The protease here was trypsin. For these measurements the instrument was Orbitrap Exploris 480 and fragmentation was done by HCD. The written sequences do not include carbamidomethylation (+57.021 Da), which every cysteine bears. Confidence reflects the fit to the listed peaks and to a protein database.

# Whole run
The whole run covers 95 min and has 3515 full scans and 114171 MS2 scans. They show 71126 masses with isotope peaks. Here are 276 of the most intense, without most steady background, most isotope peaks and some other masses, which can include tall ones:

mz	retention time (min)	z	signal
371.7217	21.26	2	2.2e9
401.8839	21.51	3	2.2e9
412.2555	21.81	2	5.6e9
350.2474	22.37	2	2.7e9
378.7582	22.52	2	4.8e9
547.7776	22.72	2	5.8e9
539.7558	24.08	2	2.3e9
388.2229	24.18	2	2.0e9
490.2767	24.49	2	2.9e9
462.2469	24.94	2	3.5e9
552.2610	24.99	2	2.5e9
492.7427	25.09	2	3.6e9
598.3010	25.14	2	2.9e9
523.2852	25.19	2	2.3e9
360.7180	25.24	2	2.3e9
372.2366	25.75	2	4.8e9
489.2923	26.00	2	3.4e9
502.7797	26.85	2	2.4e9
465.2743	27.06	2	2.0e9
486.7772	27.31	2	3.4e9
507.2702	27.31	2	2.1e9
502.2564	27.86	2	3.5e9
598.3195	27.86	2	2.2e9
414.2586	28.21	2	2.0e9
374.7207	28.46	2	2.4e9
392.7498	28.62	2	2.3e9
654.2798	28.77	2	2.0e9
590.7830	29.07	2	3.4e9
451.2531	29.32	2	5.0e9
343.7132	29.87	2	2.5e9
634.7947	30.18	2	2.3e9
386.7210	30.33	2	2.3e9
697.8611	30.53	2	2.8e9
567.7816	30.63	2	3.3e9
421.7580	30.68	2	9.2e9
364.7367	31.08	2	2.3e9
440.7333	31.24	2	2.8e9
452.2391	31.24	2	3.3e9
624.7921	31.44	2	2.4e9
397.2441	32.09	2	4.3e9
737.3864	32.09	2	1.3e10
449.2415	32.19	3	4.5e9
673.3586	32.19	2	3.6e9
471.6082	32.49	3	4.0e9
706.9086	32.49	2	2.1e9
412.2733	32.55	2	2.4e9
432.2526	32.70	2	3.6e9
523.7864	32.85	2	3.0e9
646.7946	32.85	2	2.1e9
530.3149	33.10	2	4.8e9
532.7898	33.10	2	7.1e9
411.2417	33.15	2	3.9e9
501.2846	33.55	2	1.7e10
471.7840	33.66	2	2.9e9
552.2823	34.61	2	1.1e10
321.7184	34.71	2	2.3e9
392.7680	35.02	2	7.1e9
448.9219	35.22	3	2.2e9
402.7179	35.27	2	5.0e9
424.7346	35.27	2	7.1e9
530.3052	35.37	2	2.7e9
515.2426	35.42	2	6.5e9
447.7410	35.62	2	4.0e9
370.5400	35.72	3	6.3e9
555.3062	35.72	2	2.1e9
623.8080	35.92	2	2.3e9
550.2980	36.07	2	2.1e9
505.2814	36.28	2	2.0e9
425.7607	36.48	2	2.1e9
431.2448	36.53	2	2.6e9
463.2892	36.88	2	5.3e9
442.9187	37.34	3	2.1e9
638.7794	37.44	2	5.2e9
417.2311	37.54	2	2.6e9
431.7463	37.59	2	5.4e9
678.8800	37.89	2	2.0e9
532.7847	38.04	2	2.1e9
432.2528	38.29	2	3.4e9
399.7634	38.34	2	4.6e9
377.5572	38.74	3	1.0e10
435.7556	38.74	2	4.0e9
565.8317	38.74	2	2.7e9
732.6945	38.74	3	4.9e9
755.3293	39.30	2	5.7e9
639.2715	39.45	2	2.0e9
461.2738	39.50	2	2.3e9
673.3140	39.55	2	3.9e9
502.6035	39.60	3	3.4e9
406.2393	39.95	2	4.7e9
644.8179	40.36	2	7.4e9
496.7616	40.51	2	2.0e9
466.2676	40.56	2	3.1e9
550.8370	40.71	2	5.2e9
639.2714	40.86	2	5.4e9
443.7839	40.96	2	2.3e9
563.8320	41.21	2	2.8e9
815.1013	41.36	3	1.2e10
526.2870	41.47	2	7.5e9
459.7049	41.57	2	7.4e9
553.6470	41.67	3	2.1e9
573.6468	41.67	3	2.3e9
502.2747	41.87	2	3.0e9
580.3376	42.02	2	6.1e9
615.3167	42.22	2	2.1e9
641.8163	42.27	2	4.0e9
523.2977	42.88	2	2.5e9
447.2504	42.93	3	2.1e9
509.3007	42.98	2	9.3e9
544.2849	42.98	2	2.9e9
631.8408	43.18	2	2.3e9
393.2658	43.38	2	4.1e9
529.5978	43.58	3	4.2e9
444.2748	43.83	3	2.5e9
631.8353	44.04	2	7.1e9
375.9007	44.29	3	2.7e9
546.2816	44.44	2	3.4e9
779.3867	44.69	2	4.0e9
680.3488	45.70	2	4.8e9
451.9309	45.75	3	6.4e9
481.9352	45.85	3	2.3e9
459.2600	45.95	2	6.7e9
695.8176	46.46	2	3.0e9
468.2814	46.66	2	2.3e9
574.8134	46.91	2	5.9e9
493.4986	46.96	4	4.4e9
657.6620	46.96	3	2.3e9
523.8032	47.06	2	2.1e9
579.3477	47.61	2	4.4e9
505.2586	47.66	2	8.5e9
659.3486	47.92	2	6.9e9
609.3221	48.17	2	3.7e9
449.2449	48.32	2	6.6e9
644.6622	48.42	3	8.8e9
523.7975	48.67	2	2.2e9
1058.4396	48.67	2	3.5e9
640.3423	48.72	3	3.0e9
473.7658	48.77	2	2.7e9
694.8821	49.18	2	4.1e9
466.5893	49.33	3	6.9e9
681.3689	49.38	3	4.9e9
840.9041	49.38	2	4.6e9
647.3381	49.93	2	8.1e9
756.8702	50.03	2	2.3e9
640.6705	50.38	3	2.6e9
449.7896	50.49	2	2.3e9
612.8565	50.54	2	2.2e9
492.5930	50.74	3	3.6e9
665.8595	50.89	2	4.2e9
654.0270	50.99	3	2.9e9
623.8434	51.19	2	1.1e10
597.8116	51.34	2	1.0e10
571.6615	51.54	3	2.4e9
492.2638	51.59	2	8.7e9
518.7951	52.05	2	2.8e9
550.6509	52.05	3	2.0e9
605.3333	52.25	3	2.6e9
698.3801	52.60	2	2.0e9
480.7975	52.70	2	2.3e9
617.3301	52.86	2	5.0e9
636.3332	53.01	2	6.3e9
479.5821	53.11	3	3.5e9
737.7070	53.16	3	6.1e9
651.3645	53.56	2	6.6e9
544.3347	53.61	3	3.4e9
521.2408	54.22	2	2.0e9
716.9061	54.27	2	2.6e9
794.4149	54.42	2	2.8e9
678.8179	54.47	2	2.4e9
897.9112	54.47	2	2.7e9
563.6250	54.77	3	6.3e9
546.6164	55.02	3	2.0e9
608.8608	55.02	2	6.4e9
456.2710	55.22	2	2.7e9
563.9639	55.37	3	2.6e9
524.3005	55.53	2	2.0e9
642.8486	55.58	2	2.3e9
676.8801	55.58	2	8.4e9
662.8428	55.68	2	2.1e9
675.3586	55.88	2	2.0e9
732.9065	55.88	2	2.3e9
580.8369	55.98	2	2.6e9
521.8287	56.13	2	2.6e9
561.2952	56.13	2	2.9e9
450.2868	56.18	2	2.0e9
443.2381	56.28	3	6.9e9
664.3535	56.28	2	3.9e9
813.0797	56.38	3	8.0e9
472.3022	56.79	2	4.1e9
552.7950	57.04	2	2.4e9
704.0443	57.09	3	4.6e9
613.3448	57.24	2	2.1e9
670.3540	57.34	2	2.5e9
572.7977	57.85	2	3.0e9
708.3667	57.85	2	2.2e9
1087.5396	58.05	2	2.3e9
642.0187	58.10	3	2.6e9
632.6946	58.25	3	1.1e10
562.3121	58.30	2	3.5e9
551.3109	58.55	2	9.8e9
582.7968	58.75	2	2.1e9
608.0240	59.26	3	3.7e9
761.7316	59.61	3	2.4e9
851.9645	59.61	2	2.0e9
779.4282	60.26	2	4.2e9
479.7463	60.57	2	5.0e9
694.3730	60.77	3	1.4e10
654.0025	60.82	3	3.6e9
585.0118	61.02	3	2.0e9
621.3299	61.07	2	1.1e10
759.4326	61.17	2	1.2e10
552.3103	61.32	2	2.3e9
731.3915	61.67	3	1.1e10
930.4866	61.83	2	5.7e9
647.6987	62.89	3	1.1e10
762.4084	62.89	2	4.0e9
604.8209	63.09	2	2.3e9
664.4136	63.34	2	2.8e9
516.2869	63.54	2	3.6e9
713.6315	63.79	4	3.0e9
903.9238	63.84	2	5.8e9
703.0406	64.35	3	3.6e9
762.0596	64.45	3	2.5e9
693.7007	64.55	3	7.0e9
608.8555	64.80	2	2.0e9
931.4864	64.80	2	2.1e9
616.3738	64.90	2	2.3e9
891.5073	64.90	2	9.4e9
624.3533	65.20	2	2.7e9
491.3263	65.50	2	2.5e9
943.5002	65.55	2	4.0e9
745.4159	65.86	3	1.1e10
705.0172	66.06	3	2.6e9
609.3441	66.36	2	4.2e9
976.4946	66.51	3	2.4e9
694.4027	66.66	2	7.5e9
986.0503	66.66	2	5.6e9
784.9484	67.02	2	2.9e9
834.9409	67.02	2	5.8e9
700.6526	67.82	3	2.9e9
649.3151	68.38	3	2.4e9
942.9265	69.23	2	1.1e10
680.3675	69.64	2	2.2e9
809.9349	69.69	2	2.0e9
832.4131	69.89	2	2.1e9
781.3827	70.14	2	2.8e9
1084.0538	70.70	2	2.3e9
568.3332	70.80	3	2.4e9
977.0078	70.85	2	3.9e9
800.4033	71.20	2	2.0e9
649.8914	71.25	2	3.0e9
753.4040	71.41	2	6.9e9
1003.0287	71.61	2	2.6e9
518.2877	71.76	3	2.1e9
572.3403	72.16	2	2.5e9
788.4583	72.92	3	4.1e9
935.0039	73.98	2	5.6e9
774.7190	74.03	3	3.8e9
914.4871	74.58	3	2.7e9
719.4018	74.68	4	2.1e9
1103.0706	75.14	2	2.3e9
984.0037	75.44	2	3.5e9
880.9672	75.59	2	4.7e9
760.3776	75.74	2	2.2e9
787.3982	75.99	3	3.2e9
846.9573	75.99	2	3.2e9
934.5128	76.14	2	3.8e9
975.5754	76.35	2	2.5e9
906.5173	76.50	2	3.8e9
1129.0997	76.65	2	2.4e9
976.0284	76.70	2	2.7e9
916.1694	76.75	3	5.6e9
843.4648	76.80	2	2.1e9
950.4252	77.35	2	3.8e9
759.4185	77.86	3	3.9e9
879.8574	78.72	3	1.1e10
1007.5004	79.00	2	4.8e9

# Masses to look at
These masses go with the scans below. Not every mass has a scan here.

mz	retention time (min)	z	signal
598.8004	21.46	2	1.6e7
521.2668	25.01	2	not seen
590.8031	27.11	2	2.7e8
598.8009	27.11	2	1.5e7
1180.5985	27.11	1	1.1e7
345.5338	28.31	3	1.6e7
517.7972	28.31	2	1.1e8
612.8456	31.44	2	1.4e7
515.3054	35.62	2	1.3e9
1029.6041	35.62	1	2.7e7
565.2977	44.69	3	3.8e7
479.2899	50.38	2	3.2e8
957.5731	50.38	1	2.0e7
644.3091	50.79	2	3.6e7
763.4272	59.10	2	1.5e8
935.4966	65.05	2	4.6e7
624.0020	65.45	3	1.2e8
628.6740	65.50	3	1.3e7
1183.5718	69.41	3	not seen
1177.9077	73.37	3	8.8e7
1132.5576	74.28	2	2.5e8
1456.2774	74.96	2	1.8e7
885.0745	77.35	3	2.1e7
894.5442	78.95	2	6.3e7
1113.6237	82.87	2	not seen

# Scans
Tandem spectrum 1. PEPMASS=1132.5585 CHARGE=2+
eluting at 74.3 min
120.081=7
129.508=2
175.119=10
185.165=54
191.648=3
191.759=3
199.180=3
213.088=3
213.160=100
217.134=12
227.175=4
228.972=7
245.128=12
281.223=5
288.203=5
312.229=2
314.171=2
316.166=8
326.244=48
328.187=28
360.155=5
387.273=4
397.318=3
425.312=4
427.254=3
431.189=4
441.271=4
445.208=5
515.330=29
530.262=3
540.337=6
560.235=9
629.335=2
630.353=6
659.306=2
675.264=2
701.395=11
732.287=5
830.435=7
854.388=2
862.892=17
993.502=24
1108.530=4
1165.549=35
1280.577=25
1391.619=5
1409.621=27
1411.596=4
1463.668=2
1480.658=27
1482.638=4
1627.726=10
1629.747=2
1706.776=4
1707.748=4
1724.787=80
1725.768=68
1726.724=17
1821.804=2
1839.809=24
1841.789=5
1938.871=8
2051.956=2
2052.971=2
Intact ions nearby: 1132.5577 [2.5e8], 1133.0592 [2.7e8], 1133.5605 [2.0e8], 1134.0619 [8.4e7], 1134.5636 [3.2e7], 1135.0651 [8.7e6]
Interpreted peaks: nothing assigned
Best candidate: no peptide assigned

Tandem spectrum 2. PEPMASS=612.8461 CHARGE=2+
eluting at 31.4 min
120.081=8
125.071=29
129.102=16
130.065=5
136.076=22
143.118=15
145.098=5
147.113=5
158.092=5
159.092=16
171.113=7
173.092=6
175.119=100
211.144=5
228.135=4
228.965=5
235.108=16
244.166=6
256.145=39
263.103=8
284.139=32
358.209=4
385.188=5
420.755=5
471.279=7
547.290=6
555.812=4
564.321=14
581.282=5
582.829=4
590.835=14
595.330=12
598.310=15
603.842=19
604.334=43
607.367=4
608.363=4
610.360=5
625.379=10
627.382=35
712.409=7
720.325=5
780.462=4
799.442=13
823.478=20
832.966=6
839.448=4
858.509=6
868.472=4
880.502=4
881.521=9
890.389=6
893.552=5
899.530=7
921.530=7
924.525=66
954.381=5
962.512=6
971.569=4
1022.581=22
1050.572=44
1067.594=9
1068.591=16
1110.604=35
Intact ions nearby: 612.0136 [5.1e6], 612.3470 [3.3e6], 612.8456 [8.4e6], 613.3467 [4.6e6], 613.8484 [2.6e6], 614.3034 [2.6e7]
Interpreted peaks: 175.12 -> y1+ +R, 627.38 -> y5+, 420.76 -> y7++ +GR, 471.28 -> y8++ +T, 564.32 -> y9++ +W, 284.14 -> b2+ +PW, 385.19 -> b3+ +T, 598.31 -> b5+ +GR, 921.53 -> b8+ +PLL, 1050.57 -> b9+ +E, 158.09 -> y1-NH3+, 610.36 -> y5-NH3+, 823.48 -> y7-NH3+, 924.53 -> y8-NH3+, 1110.60 -> y9-NH3+, 555.81 -> y9-NH3++, 581.28 -> b5-NH3+, 256.15 -> a2+, 1022.58 -> a9+, 603.84 -> p-H2O++, 604.33 -> p-NH3++, 211.14 -> int PL, 159.09 -> immonium W
Best candidate: PWTGRPLLER - 0.99

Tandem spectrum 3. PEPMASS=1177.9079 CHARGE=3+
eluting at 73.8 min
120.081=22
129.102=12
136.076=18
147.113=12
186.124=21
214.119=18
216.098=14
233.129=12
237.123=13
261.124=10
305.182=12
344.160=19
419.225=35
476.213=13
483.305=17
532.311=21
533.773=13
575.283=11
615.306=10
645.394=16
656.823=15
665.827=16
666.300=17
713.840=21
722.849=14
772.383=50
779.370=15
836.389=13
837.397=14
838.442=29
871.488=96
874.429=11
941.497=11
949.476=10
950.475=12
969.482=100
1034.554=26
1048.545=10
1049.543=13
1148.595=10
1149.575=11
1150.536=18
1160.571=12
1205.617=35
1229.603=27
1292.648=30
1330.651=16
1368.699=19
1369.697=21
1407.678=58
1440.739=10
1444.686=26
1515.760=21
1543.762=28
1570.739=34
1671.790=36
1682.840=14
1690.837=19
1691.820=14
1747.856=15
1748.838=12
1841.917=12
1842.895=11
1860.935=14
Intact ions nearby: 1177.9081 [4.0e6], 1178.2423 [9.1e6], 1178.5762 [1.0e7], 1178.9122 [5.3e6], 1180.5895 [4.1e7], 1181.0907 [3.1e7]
Interpreted peaks: 147.11 -> y1+ +K, 305.18 -> y3+ +SA, 419.23 -> y4+ +N, 532.31 -> y5+ +L, 645.39 -> y6+ +L, 871.49 -> y8+ +PE, 1034.55 -> y9+ +Y, 1148.60 -> y10+ +N, 1205.62 -> y11+ +G, 1292.65 -> y12+ +S, 1407.68 -> y13+ +D, 1570.74 -> y14+ +Y, 1671.79 -> y15+ +T, 214.12 -> b2+ +NV, 483.31 -> b4+ +IR, 838.44 -> b7+ +PEE, 969.48 -> b8+ +M, 533.77 -> b9++ +P, 1229.60 -> b10+ +Y, 615.31 -> b10++, 1330.65 -> b11+ +T, 665.83 -> b11++, 1444.69 -> b12+ +N, 722.85 -> b12++, 1543.76 -> b13+ +V, 772.38 -> b13++, 1690.84 -> b14+ +F, 1747.86 -> b15+ +G, 874.43 -> b15++, 1860.94 -> b16+ +I, 129.10 -> y1-H2O+, 656.82 -> b11-H2O++, 713.84 -> b12-H2O++, 837.40 -> b14-NH3++, 186.12 -> a2+, 1515.76 -> a13+, 216.10 -> int TN, 233.13 -> int PY-CO, 261.12 -> int PY, 476.21 -> int PYTN, 575.28 -> int PYTNV, 120.08 -> immonium F, 136.08 -> immonium Y
Best candidate: NVIRPEEMPYTNVFGITYDSGNYPELLNSAK - 0.99

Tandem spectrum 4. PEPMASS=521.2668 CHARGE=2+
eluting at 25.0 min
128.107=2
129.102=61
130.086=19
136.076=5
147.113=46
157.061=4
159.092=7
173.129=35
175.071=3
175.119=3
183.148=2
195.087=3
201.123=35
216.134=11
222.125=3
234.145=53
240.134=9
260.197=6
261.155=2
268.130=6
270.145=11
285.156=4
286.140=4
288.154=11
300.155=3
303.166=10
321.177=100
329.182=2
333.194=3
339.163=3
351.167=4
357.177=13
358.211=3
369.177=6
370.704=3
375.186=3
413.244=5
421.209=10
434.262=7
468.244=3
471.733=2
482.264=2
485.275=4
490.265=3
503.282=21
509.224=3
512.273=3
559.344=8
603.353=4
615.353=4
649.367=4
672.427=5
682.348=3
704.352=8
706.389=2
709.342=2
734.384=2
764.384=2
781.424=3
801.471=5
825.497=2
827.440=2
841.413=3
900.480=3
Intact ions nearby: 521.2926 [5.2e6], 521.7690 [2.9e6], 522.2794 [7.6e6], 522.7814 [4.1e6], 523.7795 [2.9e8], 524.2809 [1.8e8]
Interpreted peaks: 147.11 -> y1+ +K, 333.19 -> y2+ +W, 704.35 -> y6+, 841.41 -> y7+ +H, 421.21 -> y7++, 471.73 -> y8++ +T, 201.12 -> b2+ +VT, 709.34 -> b7+, 129.10 -> y1-H2O+, 130.09 -> y1-NH3+, 173.13 -> a2+, 159.09 -> immonium W
Best candidate: VTHGAGWWK - 0.99

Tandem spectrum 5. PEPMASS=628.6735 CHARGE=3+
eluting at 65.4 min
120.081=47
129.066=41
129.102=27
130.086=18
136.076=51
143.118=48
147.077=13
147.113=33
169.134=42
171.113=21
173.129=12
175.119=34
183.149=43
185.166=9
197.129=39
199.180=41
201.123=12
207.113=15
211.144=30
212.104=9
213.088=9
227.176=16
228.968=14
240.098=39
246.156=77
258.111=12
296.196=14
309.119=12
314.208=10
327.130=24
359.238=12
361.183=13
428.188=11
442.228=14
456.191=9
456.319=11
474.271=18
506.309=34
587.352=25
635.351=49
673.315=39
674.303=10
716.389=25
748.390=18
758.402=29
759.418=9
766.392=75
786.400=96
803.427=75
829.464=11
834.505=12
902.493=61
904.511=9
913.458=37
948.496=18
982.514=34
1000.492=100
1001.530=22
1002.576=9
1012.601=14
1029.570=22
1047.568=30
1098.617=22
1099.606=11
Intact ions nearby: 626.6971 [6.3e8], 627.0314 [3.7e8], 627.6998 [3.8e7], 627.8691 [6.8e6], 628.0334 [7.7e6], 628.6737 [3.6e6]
Interpreted peaks: 175.12 -> y1+ +R, 246.16 -> y2+ +A, 361.18 -> y3+ +D, 474.27 -> y4+ +L, 587.35 -> y5+ +I, 716.39 -> y6+ +E, 803.43 -> y7+ +S, 902.49 -> y8+ +V, 1098.62 -> y10+ +PV, 673.32 -> b7+, 786.40 -> b8+ +L, 442.23 -> b9++ +P, 982.51 -> b10+ +V, 197.13 -> b2-NH3+, 758.40 -> a8+, 296.20 -> int PVV
Best candidate: K(+14.02)AGDETGLPVVSEILDAR - 0.65; else KAGD(+14.02)ETGLPVVSEILDAR - 0.15; else KAGDE(+14.02)TGLPVVSEILDAR - 0.05; else none of these - 0.15
Too few site-determining ions to place the modification firmly.

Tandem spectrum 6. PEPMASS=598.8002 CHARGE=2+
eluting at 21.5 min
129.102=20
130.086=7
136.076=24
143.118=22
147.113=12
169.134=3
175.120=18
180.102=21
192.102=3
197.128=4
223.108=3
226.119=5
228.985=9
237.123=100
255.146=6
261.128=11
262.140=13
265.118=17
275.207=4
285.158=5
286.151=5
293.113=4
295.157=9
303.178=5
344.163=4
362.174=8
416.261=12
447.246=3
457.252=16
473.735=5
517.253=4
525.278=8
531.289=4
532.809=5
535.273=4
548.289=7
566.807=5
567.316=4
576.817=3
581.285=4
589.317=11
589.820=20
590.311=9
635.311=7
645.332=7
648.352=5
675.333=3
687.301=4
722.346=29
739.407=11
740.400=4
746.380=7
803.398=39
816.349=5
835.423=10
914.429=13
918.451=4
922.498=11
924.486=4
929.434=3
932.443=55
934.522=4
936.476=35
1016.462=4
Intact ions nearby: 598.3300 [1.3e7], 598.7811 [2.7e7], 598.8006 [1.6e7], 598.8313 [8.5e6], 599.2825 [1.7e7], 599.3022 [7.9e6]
Interpreted peaks: 175.12 -> y1+ +R, 635.31 -> y6+, 722.35 -> y7+ +S, 835.42 -> y8+ +I, 936.48 -> y9+ +T, 261.13 -> b2+ +IM(+15.99), 362.17 -> b3+ +T, 197.13 -> b2-CH4SO+, 344.16 -> b3-H2O+, 457.25 -> b4-H2O+, 803.40 -> b8-H2O+, 566.81 -> p-CH4SO++
Best candidate: IM(+15.99)TISSTASNR - 0.99
Apparently also in the isolation window: TYEGTNDIQR/2 at m/z 598.78, with 265.12 -> b2+, 303.18 -> y2+, 416.26 -> y3+, 531.29 -> y4+, 645.33 -> y5+, 746.38 -> y6+, 932.44 -> y8+

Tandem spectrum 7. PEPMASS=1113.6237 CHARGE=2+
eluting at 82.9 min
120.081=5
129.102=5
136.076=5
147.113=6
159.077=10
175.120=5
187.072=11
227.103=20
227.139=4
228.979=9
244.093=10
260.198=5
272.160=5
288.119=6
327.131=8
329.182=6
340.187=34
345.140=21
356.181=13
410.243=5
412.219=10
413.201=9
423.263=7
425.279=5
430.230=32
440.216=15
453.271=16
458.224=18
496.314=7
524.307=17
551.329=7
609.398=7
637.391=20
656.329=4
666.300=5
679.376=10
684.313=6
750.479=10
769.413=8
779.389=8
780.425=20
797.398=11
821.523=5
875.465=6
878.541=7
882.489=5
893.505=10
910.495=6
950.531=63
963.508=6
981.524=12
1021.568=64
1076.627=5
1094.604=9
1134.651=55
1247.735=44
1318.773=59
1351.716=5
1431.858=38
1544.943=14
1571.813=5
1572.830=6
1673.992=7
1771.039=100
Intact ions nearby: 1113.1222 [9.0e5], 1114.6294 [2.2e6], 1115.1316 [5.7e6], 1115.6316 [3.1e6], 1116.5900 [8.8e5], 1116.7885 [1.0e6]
Interpreted peaks: 175.12 -> y1+ +R, 1351.72 -> y13+, 1571.81 -> y15+ +GY, 410.24 -> b4-H2O+, 524.31 -> b5-NH3+, 637.39 -> b6-NH3+, 120.08 -> immonium F, 136.08 -> immonium Y
Best candidate: NLSLILGYSSVVAMITGFLAR via the M+1 peak - 0.35; else KGIEETLRYLENGHNVILK - 0.10; else none of these - 0.55
Different peptides fit this precursor.

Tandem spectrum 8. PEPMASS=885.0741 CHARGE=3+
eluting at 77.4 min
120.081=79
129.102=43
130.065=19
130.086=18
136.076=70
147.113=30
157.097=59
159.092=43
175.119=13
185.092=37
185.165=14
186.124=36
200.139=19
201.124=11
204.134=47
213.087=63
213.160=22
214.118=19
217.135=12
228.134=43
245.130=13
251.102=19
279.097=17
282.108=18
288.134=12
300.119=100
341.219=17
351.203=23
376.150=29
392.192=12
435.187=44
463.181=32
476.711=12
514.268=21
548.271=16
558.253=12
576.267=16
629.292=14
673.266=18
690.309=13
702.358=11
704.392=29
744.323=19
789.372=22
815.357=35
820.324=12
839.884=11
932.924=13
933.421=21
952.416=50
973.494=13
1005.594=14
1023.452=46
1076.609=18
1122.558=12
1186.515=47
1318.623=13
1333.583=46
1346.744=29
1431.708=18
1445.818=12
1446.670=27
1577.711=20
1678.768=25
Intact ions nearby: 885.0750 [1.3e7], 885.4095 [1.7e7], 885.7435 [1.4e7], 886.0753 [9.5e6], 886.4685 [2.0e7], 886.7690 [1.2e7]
Interpreted peaks: 147.11 -> y1+ +K, 204.13 -> y2+ +G, 351.20 -> y3+ +F, 514.27 -> y4+ +Y, 629.29 -> y5+ +D, 744.32 -> y6+ +D, 815.36 -> y7+ +A, 952.42 -> y8+ +H, 476.71 -> y8++, 1023.45 -> y9+ +A, 1186.52 -> y10+ +Y, 1333.58 -> y11+ +F, 1446.67 -> y12+ +L, 1577.71 -> y13+ +M, 1678.77 -> y14+ +T, 839.88 -> y14++, 932.92 -> y15++ +W, 185.09 -> b2+ +SP, 300.12 -> b3+ +D, 463.18 -> b4+ +Y, 576.27 -> b5+ +L, 690.31 -> b6+ +N, 789.37 -> b7+ +V, 129.10 -> y1-H2O+, 130.09 -> y1-NH3+, 186.12 -> y2-H2O+, 282.11 -> b3-H2O+, 558.25 -> b5-H2O+, 157.10 -> a2+, 435.19 -> a4+, 548.27 -> a5+, 200.14 -> int LN-CO, 213.09 -> int PD, 214.12 -> int NV, 217.14 -> int ML-CO, 228.13 -> int LN, 245.13 -> int ML, 251.10 -> int DY-CO, 279.10 -> int DY, 288.13 -> int WT, 376.15 -> int PDY, 120.08 -> immonium F, 136.08 -> immonium Y, 159.09 -> immonium W, 933.42 -> y15++ 13C
Best candidate: SPDYLNVWTMLFYAHADDYFGK - 0.99

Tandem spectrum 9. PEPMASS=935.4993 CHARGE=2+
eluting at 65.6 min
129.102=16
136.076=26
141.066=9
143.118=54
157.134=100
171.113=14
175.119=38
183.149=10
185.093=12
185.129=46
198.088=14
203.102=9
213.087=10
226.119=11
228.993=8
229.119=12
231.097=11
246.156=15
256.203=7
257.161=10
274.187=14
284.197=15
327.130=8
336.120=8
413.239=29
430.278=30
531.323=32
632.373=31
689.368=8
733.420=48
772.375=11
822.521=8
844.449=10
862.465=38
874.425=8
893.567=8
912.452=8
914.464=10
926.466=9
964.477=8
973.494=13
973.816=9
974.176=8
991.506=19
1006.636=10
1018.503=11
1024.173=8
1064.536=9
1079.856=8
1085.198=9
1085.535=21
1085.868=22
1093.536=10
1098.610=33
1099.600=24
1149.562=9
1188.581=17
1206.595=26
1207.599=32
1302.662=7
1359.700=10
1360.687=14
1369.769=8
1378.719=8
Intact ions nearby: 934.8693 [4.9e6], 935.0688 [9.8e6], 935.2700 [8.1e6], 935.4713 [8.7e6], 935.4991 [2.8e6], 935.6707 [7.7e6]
Interpreted peaks: 175.12 -> y1+ +R, 246.16 -> y2+ +A, 1098.61 -> y10+, 1369.77 -> y13+ +TGL, 257.16 -> b3+ +KAG, 772.38 -> b8+, 1378.72 -> b14-H2O+
Best candidate: KAGDETGLPVVSEILDAR - 0.90

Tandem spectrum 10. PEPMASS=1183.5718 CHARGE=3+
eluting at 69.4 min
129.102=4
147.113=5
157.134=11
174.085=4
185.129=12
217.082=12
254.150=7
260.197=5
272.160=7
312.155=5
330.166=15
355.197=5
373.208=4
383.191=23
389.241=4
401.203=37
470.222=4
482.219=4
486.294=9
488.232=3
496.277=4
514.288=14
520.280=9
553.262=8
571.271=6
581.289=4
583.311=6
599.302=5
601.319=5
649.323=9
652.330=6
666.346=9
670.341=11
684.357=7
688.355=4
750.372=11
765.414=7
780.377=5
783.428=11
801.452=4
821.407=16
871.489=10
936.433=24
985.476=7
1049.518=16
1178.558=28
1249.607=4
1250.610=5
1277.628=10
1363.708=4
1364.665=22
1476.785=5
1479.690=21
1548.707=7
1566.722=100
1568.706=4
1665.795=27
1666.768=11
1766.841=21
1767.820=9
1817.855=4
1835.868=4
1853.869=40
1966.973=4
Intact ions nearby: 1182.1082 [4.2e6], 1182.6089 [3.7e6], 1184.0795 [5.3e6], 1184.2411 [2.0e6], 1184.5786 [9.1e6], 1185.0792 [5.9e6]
Interpreted peaks: 147.11 -> y1+ +K, 871.49 -> y8+, 355.20 -> b6++, 985.48 -> b8+ +EM(+15.99), 780.38 -> b13++, 1665.80 -> b29++, 129.10 -> y1-H2O+, 1766.84 -> y16-H2O+, 1767.82 -> y16-NH3+, 821.41 -> b7-NH3+
Best candidate: NVIRPEEM(+15.99)PYTNVFGITYDSGNYPELLNSAK via the M+1 peak - 0.45; else none of these - 0.55

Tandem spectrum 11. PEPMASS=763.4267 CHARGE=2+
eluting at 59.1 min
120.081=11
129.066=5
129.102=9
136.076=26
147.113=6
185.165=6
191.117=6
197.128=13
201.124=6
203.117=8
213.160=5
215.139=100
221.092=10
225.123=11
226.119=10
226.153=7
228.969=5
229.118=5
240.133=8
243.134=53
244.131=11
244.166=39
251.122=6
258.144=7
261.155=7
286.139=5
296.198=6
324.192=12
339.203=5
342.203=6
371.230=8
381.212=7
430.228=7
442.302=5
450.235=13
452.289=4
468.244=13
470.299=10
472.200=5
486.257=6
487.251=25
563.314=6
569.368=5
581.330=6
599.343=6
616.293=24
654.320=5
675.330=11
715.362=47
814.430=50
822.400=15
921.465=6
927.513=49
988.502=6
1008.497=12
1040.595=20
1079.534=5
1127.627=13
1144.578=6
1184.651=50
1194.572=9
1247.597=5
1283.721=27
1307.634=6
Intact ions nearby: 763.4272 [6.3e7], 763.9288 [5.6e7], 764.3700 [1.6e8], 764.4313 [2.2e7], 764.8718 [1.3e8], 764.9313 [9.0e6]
Interpreted peaks: 147.11 -> y1+ +K, 244.17 -> y2+ +P, 430.23 -> y4+ +GE, 487.25 -> y5+ +G, 616.29 -> y6+ +E, 715.36 -> y7+ +V, 814.43 -> y8+ +V, 927.51 -> y9+ +L, 1040.60 -> y10+ +L, 1127.63 -> y11+ +S, 1184.65 -> y12+ +G, 1283.72 -> y13+ +V, 243.13 -> b2+ +EI, 342.20 -> b3+ +V, 486.26 -> b5+ +GS, 599.34 -> b6+ +L, 129.10 -> y1-H2O+, 226.15 -> y2-H2O+, 225.12 -> b2-H2O+, 324.19 -> b3-H2O+, 381.21 -> b4-H2O+, 468.24 -> b5-H2O+, 581.33 -> b6-H2O+, 215.14 -> a2+, 185.17 -> int IV-CO, 201.12 -> int SL, 213.16 -> int IV, 226.12 -> int VGS-H2O, 229.12 -> int VE, 240.13 -> int GSL-H2O, 244.13 -> int VGS, 258.14 -> int GSL, 286.14 -> int VEG, 371.23 -> int GSLL
Best candidate: EIVGSLLVVEGGEPK - 0.99
Apparently also in the isolation window: YGLDASVFGEDINK/2 at m/z 764.37, with 221.09 -> b2+, 261.16 -> y2+, 675.33 -> y6+, 822.40 -> y7+, 921.47 -> y8+, 1008.50 -> y9+, 1079.53 -> y10+

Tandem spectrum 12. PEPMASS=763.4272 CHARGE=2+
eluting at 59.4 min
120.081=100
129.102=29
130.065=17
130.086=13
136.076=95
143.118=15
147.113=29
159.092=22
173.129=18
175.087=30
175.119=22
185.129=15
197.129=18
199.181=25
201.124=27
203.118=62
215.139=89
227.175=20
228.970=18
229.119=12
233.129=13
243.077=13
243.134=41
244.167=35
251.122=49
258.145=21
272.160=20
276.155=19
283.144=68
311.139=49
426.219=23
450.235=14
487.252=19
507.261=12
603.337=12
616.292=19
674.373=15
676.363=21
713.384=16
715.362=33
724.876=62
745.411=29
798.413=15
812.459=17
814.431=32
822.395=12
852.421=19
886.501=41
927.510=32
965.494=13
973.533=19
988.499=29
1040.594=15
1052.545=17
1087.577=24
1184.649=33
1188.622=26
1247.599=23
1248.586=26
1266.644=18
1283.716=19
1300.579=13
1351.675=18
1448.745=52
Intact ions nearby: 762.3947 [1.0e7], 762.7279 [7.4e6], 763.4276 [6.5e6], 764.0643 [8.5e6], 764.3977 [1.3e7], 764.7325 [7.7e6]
The same precursor as scan 11 and at about the same time. The peaks in common include scan 11's y5+, y6+, y7+, y8+, y9+, y10+, y12+ and y13+.
Interpreted peaks: 147.11 -> y1+ +K, 244.17 -> y2+ +P, 487.25 -> y5+ +GGE, 616.29 -> y6+ +E, 715.36 -> y7+ +V, 814.43 -> y8+ +V, 927.51 -> y9+ +L, 1040.59 -> y10+ +L, 1184.65 -> y12+ +GS, 1283.72 -> y13+ +V, 243.13 -> b2+ +EI, 129.10 -> y1-H2O+, 130.09 -> y1-NH3+, 215.14 -> a2+, 258.15 -> int GSL
Best candidate: EIVGSLLVVEGGEPK - 0.98
Apparently also in the isolation window: YFITVAFPYTNSPLHIGHGR/3 at m/z 764.06, with 175.12 -> y1+, 311.14 -> b2+, 426.22 -> y4+, 676.36 -> y6+, 886.50 -> y8+, 973.53 -> y9+, 1087.58 -> y10+, 1188.62 -> y11+, 1448.75 -> y13+

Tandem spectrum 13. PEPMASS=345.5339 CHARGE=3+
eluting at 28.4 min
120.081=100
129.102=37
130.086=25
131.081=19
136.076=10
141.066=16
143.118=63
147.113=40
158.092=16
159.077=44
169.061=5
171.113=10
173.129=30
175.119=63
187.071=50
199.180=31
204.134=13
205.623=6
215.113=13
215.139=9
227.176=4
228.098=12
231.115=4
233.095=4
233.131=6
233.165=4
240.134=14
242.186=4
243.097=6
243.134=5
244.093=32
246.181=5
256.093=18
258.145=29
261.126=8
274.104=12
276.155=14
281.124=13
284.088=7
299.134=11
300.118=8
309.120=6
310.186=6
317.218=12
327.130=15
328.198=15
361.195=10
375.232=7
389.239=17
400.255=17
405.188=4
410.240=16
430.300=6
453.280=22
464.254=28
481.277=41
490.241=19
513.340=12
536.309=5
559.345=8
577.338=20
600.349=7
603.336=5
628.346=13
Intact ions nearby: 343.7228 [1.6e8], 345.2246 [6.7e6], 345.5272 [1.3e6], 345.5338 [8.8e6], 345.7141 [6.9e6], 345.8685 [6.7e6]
Interpreted peaks: 147.11 -> y1+ +K, 276.16 -> y2+ +E, 389.24 -> y3+ +L, 536.31 -> y4+ +F, 375.23 -> y6++ +K(+14.02)A, 453.28 -> y8++ +GV, 187.07 -> b2+ +EG, 129.10 -> y1-H2O+, 130.09 -> y1-NH3+, 169.06 -> b2-H2O+, 410.24 -> b4-H2O+, 205.62 -> b4-H2O++, 481.28 -> b5-H2O+, 628.35 -> b6-H2O+, 159.08 -> a2+, 258.15 -> a3+, 120.08 -> immonium F
Best candidate: EGVK(+14.02)AFLEK - 0.90

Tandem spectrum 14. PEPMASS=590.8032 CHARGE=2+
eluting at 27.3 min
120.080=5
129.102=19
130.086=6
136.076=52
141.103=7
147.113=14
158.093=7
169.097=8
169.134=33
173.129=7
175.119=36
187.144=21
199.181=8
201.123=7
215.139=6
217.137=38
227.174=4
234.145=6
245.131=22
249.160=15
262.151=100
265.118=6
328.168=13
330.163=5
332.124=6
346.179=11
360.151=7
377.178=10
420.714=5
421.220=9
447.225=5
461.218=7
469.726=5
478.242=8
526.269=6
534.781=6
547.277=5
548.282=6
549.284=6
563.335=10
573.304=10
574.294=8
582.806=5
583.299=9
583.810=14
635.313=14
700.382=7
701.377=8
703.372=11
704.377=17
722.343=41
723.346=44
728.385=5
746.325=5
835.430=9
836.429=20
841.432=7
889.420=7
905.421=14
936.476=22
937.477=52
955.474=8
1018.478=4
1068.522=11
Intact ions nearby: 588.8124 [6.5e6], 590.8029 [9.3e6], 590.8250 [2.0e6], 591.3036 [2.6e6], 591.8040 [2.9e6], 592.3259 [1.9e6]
Relative to scan 6, the neutral mass is about 15.99 Da lighter. Recurring here: that scan's y1+, y6+, y7+, y8+ and y9+. Shifted by that mass: that scan's b2+ to 245.13, b3+ to 346.18.
Interpreted peaks: 175.12 -> y1+ +R, 447.23 -> y4+ +ASN, 548.28 -> y5+ +T, 635.31 -> y6+ +S, 722.34 -> y7+ +S, 835.43 -> y8+ +I, 936.48 -> y9+ +T, 245.13 -> b2+ +IM, 346.18 -> b3+ +T, 158.09 -> y1-NH3+, 328.17 -> b3-H2O+, 217.14 -> a2+
Best candidate: IMTISSTASNR - 0.99

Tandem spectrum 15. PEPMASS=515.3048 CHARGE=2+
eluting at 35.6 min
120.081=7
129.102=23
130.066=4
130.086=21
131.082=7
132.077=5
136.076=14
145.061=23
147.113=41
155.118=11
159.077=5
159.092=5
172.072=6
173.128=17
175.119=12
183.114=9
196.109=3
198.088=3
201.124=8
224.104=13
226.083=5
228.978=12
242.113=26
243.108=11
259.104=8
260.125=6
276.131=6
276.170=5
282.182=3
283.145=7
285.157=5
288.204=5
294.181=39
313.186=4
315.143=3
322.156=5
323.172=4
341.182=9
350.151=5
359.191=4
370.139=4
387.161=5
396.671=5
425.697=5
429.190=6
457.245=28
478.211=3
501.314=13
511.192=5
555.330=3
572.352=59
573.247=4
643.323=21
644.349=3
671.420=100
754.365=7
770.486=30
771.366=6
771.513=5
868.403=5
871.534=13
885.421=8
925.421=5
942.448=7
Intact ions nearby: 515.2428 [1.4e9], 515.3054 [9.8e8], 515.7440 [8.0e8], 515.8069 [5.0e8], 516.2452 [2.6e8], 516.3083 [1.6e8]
Interpreted peaks: 175.12 -> y1+ +R, 288.20 -> y2+ +L, 501.31 -> y4+ +NV, 572.35 -> y5+ +A, 671.42 -> y6+ +V, 770.49 -> y7+ +V, 871.53 -> y8+ +T, 159.08 -> b2+ +AS, 260.13 -> b3+ +T, 359.19 -> b4+ +V, 555.33 -> y5-NH3+, 242.11 -> b3-H2O+, 341.18 -> b4-H2O+, 131.08 -> a2+, 285.16 -> int VAN
Best candidate: ASTVVANVLR - 0.99

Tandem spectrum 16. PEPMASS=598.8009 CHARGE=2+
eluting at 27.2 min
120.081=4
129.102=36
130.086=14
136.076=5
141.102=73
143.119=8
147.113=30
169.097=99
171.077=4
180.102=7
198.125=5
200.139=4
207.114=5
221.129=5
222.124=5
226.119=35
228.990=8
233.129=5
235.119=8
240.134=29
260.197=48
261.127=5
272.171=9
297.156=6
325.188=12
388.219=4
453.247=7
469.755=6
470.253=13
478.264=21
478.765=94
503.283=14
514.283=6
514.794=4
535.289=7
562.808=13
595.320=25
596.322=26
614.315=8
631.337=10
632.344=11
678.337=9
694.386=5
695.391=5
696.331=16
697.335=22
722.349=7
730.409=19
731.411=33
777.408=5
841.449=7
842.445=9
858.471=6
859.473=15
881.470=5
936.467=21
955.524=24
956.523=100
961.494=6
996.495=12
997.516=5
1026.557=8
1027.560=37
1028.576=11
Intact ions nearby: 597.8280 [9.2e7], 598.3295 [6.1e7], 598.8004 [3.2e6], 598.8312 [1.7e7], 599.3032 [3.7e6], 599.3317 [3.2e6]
Interpreted peaks: 722.35 -> y7+, 936.47 -> y9+ +TI, 261.13 -> b2+ +IM(+15.99), 233.13 -> a2+
Best candidate: IM(+15.99)TISSTASNR - 0.45; else AEHEELINNK - 0.10; else none of these - 0.45
Different peptides fit this precursor.

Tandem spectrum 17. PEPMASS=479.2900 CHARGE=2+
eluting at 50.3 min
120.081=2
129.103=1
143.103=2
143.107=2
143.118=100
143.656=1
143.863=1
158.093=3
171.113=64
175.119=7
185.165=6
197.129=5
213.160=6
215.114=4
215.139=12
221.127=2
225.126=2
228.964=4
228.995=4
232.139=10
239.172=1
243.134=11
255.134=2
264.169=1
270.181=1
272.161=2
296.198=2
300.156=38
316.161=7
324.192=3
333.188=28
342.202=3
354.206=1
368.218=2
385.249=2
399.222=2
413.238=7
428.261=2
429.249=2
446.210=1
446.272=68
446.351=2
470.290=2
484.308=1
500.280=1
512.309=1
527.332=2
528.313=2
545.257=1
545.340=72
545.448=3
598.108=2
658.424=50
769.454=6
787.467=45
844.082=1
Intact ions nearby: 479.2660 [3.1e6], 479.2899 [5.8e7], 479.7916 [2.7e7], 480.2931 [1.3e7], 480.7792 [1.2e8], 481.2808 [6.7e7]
Interpreted peaks: 175.12 -> y1+ +R, 232.14 -> y2+ +G, 333.19 -> y3+ +T, 446.27 -> y4+ +L, 545.34 -> y5+ +V, 658.42 -> y6+ +L, 787.47 -> y7+ +E, 171.11 -> b2+ +GL, 300.16 -> b3+ +E, 413.24 -> b4+ +L, 512.31 -> b5+ +V, 158.09 -> y1-NH3+, 215.11 -> y2-NH3+, 316.16 -> y3-NH3+, 428.26 -> y4-H2O+, 429.25 -> y4-NH3+, 527.33 -> y5-H2O+, 528.31 -> y5-NH3+, 264.17 -> y5-H2O++, 769.45 -> y7-H2O+, 143.12 -> a2+, 272.16 -> a3+, 185.17 -> int LV-CO, 197.13 -> int LT-H2O, 213.16 -> int LV, 215.14 -> int LT, 243.13 -> int LE, 324.19 -> int ELV-H2O, 342.20 -> int ELV
Best candidate: GLELVLTGR - 0.99

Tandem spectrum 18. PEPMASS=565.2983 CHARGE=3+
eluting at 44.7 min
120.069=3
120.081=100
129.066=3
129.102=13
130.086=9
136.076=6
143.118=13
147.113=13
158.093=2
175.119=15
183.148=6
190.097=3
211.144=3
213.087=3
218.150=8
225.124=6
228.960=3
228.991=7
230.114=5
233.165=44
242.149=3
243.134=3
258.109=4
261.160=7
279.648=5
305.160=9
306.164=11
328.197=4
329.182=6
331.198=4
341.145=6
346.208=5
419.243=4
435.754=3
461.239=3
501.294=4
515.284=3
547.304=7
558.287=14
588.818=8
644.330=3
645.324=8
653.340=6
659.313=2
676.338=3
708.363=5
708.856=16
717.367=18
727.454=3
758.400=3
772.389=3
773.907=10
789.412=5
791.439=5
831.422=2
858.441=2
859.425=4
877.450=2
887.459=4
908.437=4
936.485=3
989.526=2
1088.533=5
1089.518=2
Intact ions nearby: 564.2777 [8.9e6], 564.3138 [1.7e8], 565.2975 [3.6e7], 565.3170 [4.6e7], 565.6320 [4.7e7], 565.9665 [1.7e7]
Interpreted peaks: 147.11 -> y1+ +K, 218.15 -> y2+ +A, 346.21 -> y3+ +Q, 515.28 -> y9++, 588.82 -> y10++ +F, 653.34 -> y11++ +E, 717.37 -> y12++ +Q, 773.91 -> y13++ +L, 261.16 -> b2+ +FL, 129.10 -> y1-H2O+, 130.09 -> y1-NH3+, 328.20 -> y3-H2O+, 329.18 -> y3-NH3+, 644.33 -> y11-H2O++, 708.36 -> y12-H2O++, 708.86 -> y12-NH3++, 233.17 -> a2+, 225.12 -> int EL-H2O, 230.11 -> int QE-CO, 242.15 -> int LQ, 243.13 -> int EL, 258.11 -> int QE, 120.08 -> immonium F
Best candidate: FLQEFKELSPEQAK - 0.99

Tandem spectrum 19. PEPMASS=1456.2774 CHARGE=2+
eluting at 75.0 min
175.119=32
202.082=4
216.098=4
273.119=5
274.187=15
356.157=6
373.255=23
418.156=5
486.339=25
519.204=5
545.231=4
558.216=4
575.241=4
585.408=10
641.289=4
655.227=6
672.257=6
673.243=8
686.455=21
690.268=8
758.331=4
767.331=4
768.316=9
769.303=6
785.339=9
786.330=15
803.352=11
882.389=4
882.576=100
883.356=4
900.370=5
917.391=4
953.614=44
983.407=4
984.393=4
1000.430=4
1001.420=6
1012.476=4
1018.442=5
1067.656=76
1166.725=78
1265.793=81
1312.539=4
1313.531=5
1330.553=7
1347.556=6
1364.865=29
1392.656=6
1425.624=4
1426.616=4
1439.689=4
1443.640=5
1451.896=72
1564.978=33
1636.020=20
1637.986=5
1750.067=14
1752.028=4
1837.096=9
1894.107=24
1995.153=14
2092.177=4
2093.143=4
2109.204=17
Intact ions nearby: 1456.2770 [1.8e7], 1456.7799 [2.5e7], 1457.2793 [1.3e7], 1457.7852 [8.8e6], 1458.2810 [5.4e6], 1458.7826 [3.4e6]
Interpreted peaks: 175.12 -> y1+ +R, 274.19 -> y2+ +V, 373.26 -> y3+ +V, 486.34 -> y4+ +I, 585.41 -> y5+ +V, 686.46 -> y6+ +T, 882.58 -> y8+ +PV, 953.61 -> y9+ +A, 1067.66 -> y10+ +N, 1166.73 -> y11+ +V, 1265.79 -> y12+ +V, 1364.87 -> y13+ +V, 1451.90 -> y14+ +S, 1564.98 -> y15+ +L, 1636.02 -> y16+ +A, 1750.07 -> y17+ +N, 1837.10 -> y18+ +S, 1894.11 -> y19+ +G, 1995.15 -> y20+ +T, 2109.20 -> y21+ +N, 273.12 -> b3+ +GNT, 575.24 -> b6+ +TNS, 690.27 -> b7+ +D, 803.35 -> b8+ +I, 917.39 -> b9+ +N, 1018.44 -> b10+ +T, 2092.18 -> y21-NH3+, 356.16 -> b4-H2O+, 558.22 -> b6-NH3+, 672.26 -> b7-H2O+, 673.24 -> b7-NH3+, 785.34 -> b8-H2O+, 786.33 -> b8-NH3+, 900.37 -> b9-NH3+, 1000.43 -> b10-H2O+, 1001.42 -> b10-NH3+, 1330.55 -> b14-NH3+, 1443.64 -> b15-NH3+, 202.08 -> int NS, 216.10 -> int NT, 418.16 -> int TNSD
Best candidate: GNTTNSDINTGSNALSVVVNAPVTVIVVR - 0.99

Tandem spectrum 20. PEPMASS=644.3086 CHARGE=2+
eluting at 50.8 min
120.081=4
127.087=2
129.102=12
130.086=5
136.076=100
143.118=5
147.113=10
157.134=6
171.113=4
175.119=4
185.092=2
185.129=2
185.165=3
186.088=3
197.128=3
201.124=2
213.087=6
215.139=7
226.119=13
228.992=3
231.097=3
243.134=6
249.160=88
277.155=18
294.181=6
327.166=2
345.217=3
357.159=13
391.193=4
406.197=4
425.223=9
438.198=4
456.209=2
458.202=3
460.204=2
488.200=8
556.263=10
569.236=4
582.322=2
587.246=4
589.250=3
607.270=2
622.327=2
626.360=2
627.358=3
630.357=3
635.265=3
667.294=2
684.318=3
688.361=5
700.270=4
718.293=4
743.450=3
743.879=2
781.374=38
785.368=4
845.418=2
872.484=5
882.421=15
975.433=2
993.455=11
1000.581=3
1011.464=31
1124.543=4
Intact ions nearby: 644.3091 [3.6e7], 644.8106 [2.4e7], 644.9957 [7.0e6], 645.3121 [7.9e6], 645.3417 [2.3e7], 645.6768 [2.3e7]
Interpreted peaks: 147.11 -> y1+ +K, 294.18 -> y2+ +F, 425.22 -> y3+ +M, 556.26 -> y4+ +M, 684.32 -> y5+ +Q, 781.37 -> y6+ +P, 391.19 -> y6++, 882.42 -> y7+ +T, 1011.46 -> y8+ +E, 1124.54 -> y9+ +I, 277.16 -> b2+ +YI, 406.20 -> b3+ +E, 129.10 -> y1-H2O+, 130.09 -> y1-NH3+, 667.29 -> y5-NH3+, 993.46 -> y8-H2O+, 249.16 -> a2+, 213.09 -> int ET-H2O, 215.14 -> int IE-CO, 226.12 -> int PQ, 231.10 -> int ET, 243.13 -> int IE, 327.17 -> int TPQ, 357.16 -> int PQM, 456.21 -> int ETPQ, 488.20 -> int PQMM, 635.27 -> int PQMMF, 120.08 -> immonium F, 136.08 -> immonium Y
Best candidate: YIETPQMMFK - 0.99

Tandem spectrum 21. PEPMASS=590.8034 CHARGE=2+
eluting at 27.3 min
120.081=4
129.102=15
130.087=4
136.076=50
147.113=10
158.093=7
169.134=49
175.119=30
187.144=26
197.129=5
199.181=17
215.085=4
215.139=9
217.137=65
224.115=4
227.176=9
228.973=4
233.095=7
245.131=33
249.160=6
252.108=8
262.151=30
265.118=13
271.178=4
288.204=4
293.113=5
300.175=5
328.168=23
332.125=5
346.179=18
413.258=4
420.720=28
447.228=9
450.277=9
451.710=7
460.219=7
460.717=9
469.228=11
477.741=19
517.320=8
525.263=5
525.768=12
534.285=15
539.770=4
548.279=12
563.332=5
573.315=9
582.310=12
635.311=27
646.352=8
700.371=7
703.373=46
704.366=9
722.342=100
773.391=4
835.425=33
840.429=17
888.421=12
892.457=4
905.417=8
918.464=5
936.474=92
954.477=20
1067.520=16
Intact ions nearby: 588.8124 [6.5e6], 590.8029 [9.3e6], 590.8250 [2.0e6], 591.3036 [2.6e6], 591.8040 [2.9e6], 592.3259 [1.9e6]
Same precursor as scan 14 and at about the same time. Shared peaks include that scan's b3+, y1+, y4+, y5+, y6+, y7+, y8+ and y9+.
Interpreted peaks: 175.12 -> y1+ +R, 447.23 -> y4+ +ASN, 548.28 -> y5+ +T, 635.31 -> y6+ +S, 722.34 -> y7+ +S, 835.43 -> y8+ +I, 936.47 -> y9+ +T, 1067.52 -> y10+ +M, 245.13 -> b2+ +IM, 346.18 -> b3+ +T, 158.09 -> y1-NH3+, 918.46 -> y9-H2O+, 328.17 -> b3-H2O+, 217.14 -> a2+, 187.14 -> int TI-CO, 197.13 -> int TI-H2O, 215.09 -> int MT-H2O, 215.14 -> int TI, 233.10 -> int MT
Best candidate: IMTISSTASNR - 0.99

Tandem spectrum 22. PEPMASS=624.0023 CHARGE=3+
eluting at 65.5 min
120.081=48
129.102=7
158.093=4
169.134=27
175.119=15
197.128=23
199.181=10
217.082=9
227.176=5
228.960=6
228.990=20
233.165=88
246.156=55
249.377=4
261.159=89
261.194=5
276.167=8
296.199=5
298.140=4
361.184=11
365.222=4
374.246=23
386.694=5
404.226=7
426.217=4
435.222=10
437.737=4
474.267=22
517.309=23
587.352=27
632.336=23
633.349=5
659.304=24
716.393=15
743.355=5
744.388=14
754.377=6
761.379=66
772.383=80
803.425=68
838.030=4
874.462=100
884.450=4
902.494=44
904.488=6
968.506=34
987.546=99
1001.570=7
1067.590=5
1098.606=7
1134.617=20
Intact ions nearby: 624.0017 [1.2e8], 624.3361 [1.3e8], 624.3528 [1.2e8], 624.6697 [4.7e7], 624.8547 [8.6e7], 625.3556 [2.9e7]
Same neutral mass as scan 9, at another charge and at about the same time. The peaks in common include that scan's b8+, y1+, y2+ and y10+.
Interpreted peaks: 175.12 -> y1+ +R, 246.16 -> y2+ +A, 361.18 -> y3+ +D, 474.27 -> y4+ +L, 587.35 -> y5+ +I, 716.39 -> y6+ +E, 803.43 -> y7+ +S, 902.49 -> y8+ +V, 1001.57 -> y9+ +V, 1098.61 -> y10+ +P, 659.30 -> b7+, 772.38 -> b8+ +L, 386.69 -> b8++, 435.22 -> b9++ +P, 968.51 -> b10+ +V, 158.09 -> y1-NH3+, 120.08 -> b3-H2O++, 754.38 -> b8-H2O+, 426.22 -> b9-H2O++, 744.39 -> a8+, 169.13 -> int PV-CO, 197.13 -> int PV, 199.18 -> int IL-CO, 217.08 -> int SE, 227.18 -> int IL, 296.20 -> int PVV
Best candidate: KAGDETGLPVVSEILDAR - 0.99
Apparently also in the isolation window: IFLLEDLQTR/2 at m/z 624.35, with 261.16 -> b2+, 276.17 -> y2+, 374.25 -> b3+, 404.23 -> y3+, 517.31 -> y4+, 632.34 -> y5+, 761.38 -> y6+, 874.46 -> y7+, 987.55 -> y8+, 1134.62 -> y9+

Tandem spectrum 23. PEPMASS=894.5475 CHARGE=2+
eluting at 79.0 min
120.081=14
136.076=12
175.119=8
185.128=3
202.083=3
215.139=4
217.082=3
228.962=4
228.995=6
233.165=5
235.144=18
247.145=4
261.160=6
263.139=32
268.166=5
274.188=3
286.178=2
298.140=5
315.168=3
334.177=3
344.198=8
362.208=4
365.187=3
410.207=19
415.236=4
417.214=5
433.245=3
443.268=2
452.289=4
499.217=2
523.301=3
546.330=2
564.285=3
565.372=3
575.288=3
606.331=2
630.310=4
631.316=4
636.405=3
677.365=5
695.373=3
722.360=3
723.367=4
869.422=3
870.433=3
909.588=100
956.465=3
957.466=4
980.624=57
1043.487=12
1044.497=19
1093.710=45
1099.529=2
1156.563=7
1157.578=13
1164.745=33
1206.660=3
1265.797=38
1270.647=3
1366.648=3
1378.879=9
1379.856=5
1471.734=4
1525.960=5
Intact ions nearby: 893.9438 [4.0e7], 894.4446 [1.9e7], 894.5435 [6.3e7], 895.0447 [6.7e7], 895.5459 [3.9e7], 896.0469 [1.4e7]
Interpreted peaks: 175.12 -> y1+ +R, 274.19 -> y2+ +V, 909.59 -> y9+, 980.62 -> y10+ +A, 1093.71 -> y11+ +L, 1164.75 -> y12+ +A, 1265.80 -> y13+ +T, 1378.88 -> y14+ +L, 1525.96 -> y15+ +F, 263.14 -> b2+ +YV, 410.21 -> b3+ +F, 695.37 -> b6+ +LTA, 606.33 -> b5-H2O+, 677.37 -> b6-H2O+, 235.14 -> a2+, 185.13 -> int AL, 215.14 -> int LT, 233.17 -> int FL-CO, 247.15 -> int VF, 261.16 -> int FL, 268.17 -> int PAV, 286.18 -> int LTA, 344.20 -> int FLT-H2O, 362.21 -> int FLT, 433.25 -> int FLTA, 452.29 -> int PAVIA, 565.37 -> int PAVIAL, 120.08 -> immonium F, 136.08 -> immonium Y
Best candidate: YVFLTALAPAVIALAVR - 0.90

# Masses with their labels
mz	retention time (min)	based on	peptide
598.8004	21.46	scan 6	IM(+15.99)TISSTASNR
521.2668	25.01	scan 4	VTHGAGWWK
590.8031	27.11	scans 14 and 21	IMTISSTASNR
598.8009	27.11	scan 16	IM(+15.99)TISSTASNR (only a guess)
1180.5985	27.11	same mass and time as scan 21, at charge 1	IMTISSTASNR
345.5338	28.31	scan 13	EGVK(+14.02)AFLEK
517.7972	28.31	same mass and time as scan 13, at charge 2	EGVK(+14.02)AFLEK
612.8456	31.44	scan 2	PWTGRPLLER
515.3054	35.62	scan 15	ASTVVANVLR
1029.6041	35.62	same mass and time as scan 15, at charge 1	ASTVVANVLR
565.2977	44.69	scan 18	FLQEFKELSPEQAK
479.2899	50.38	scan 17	GLELVLTGR
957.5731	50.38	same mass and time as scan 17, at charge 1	GLELVLTGR
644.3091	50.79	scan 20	YIETPQMMFK
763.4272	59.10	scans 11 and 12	EIVGSLLVVEGGEPK
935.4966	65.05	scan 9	KAGDETGLPVVSEILDAR
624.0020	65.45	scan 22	KAGDETGLPVVSEILDAR
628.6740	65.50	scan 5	K(+14.02)AGDETGLPVVSEILDAR (site uncertain)
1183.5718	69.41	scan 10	NVIRPEEM(+15.99)PYTNVFGITYDSGNYPELLNSAK via the M+1 peak (only a guess)
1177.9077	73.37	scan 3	NVIRPEEMPYTNVFGITYDSGNYPELLNSAK
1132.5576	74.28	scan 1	no label
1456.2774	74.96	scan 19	GNTTNSDINTGSNALSVVVNAPVTVIVVR
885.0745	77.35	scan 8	SPDYLNVWTMLFYAHADDYFGK
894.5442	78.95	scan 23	YVFLTALAPAVIALAVR
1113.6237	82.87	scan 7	NLSLILGYSSVVAMITGFLAR via the M+1 peak (only a guess)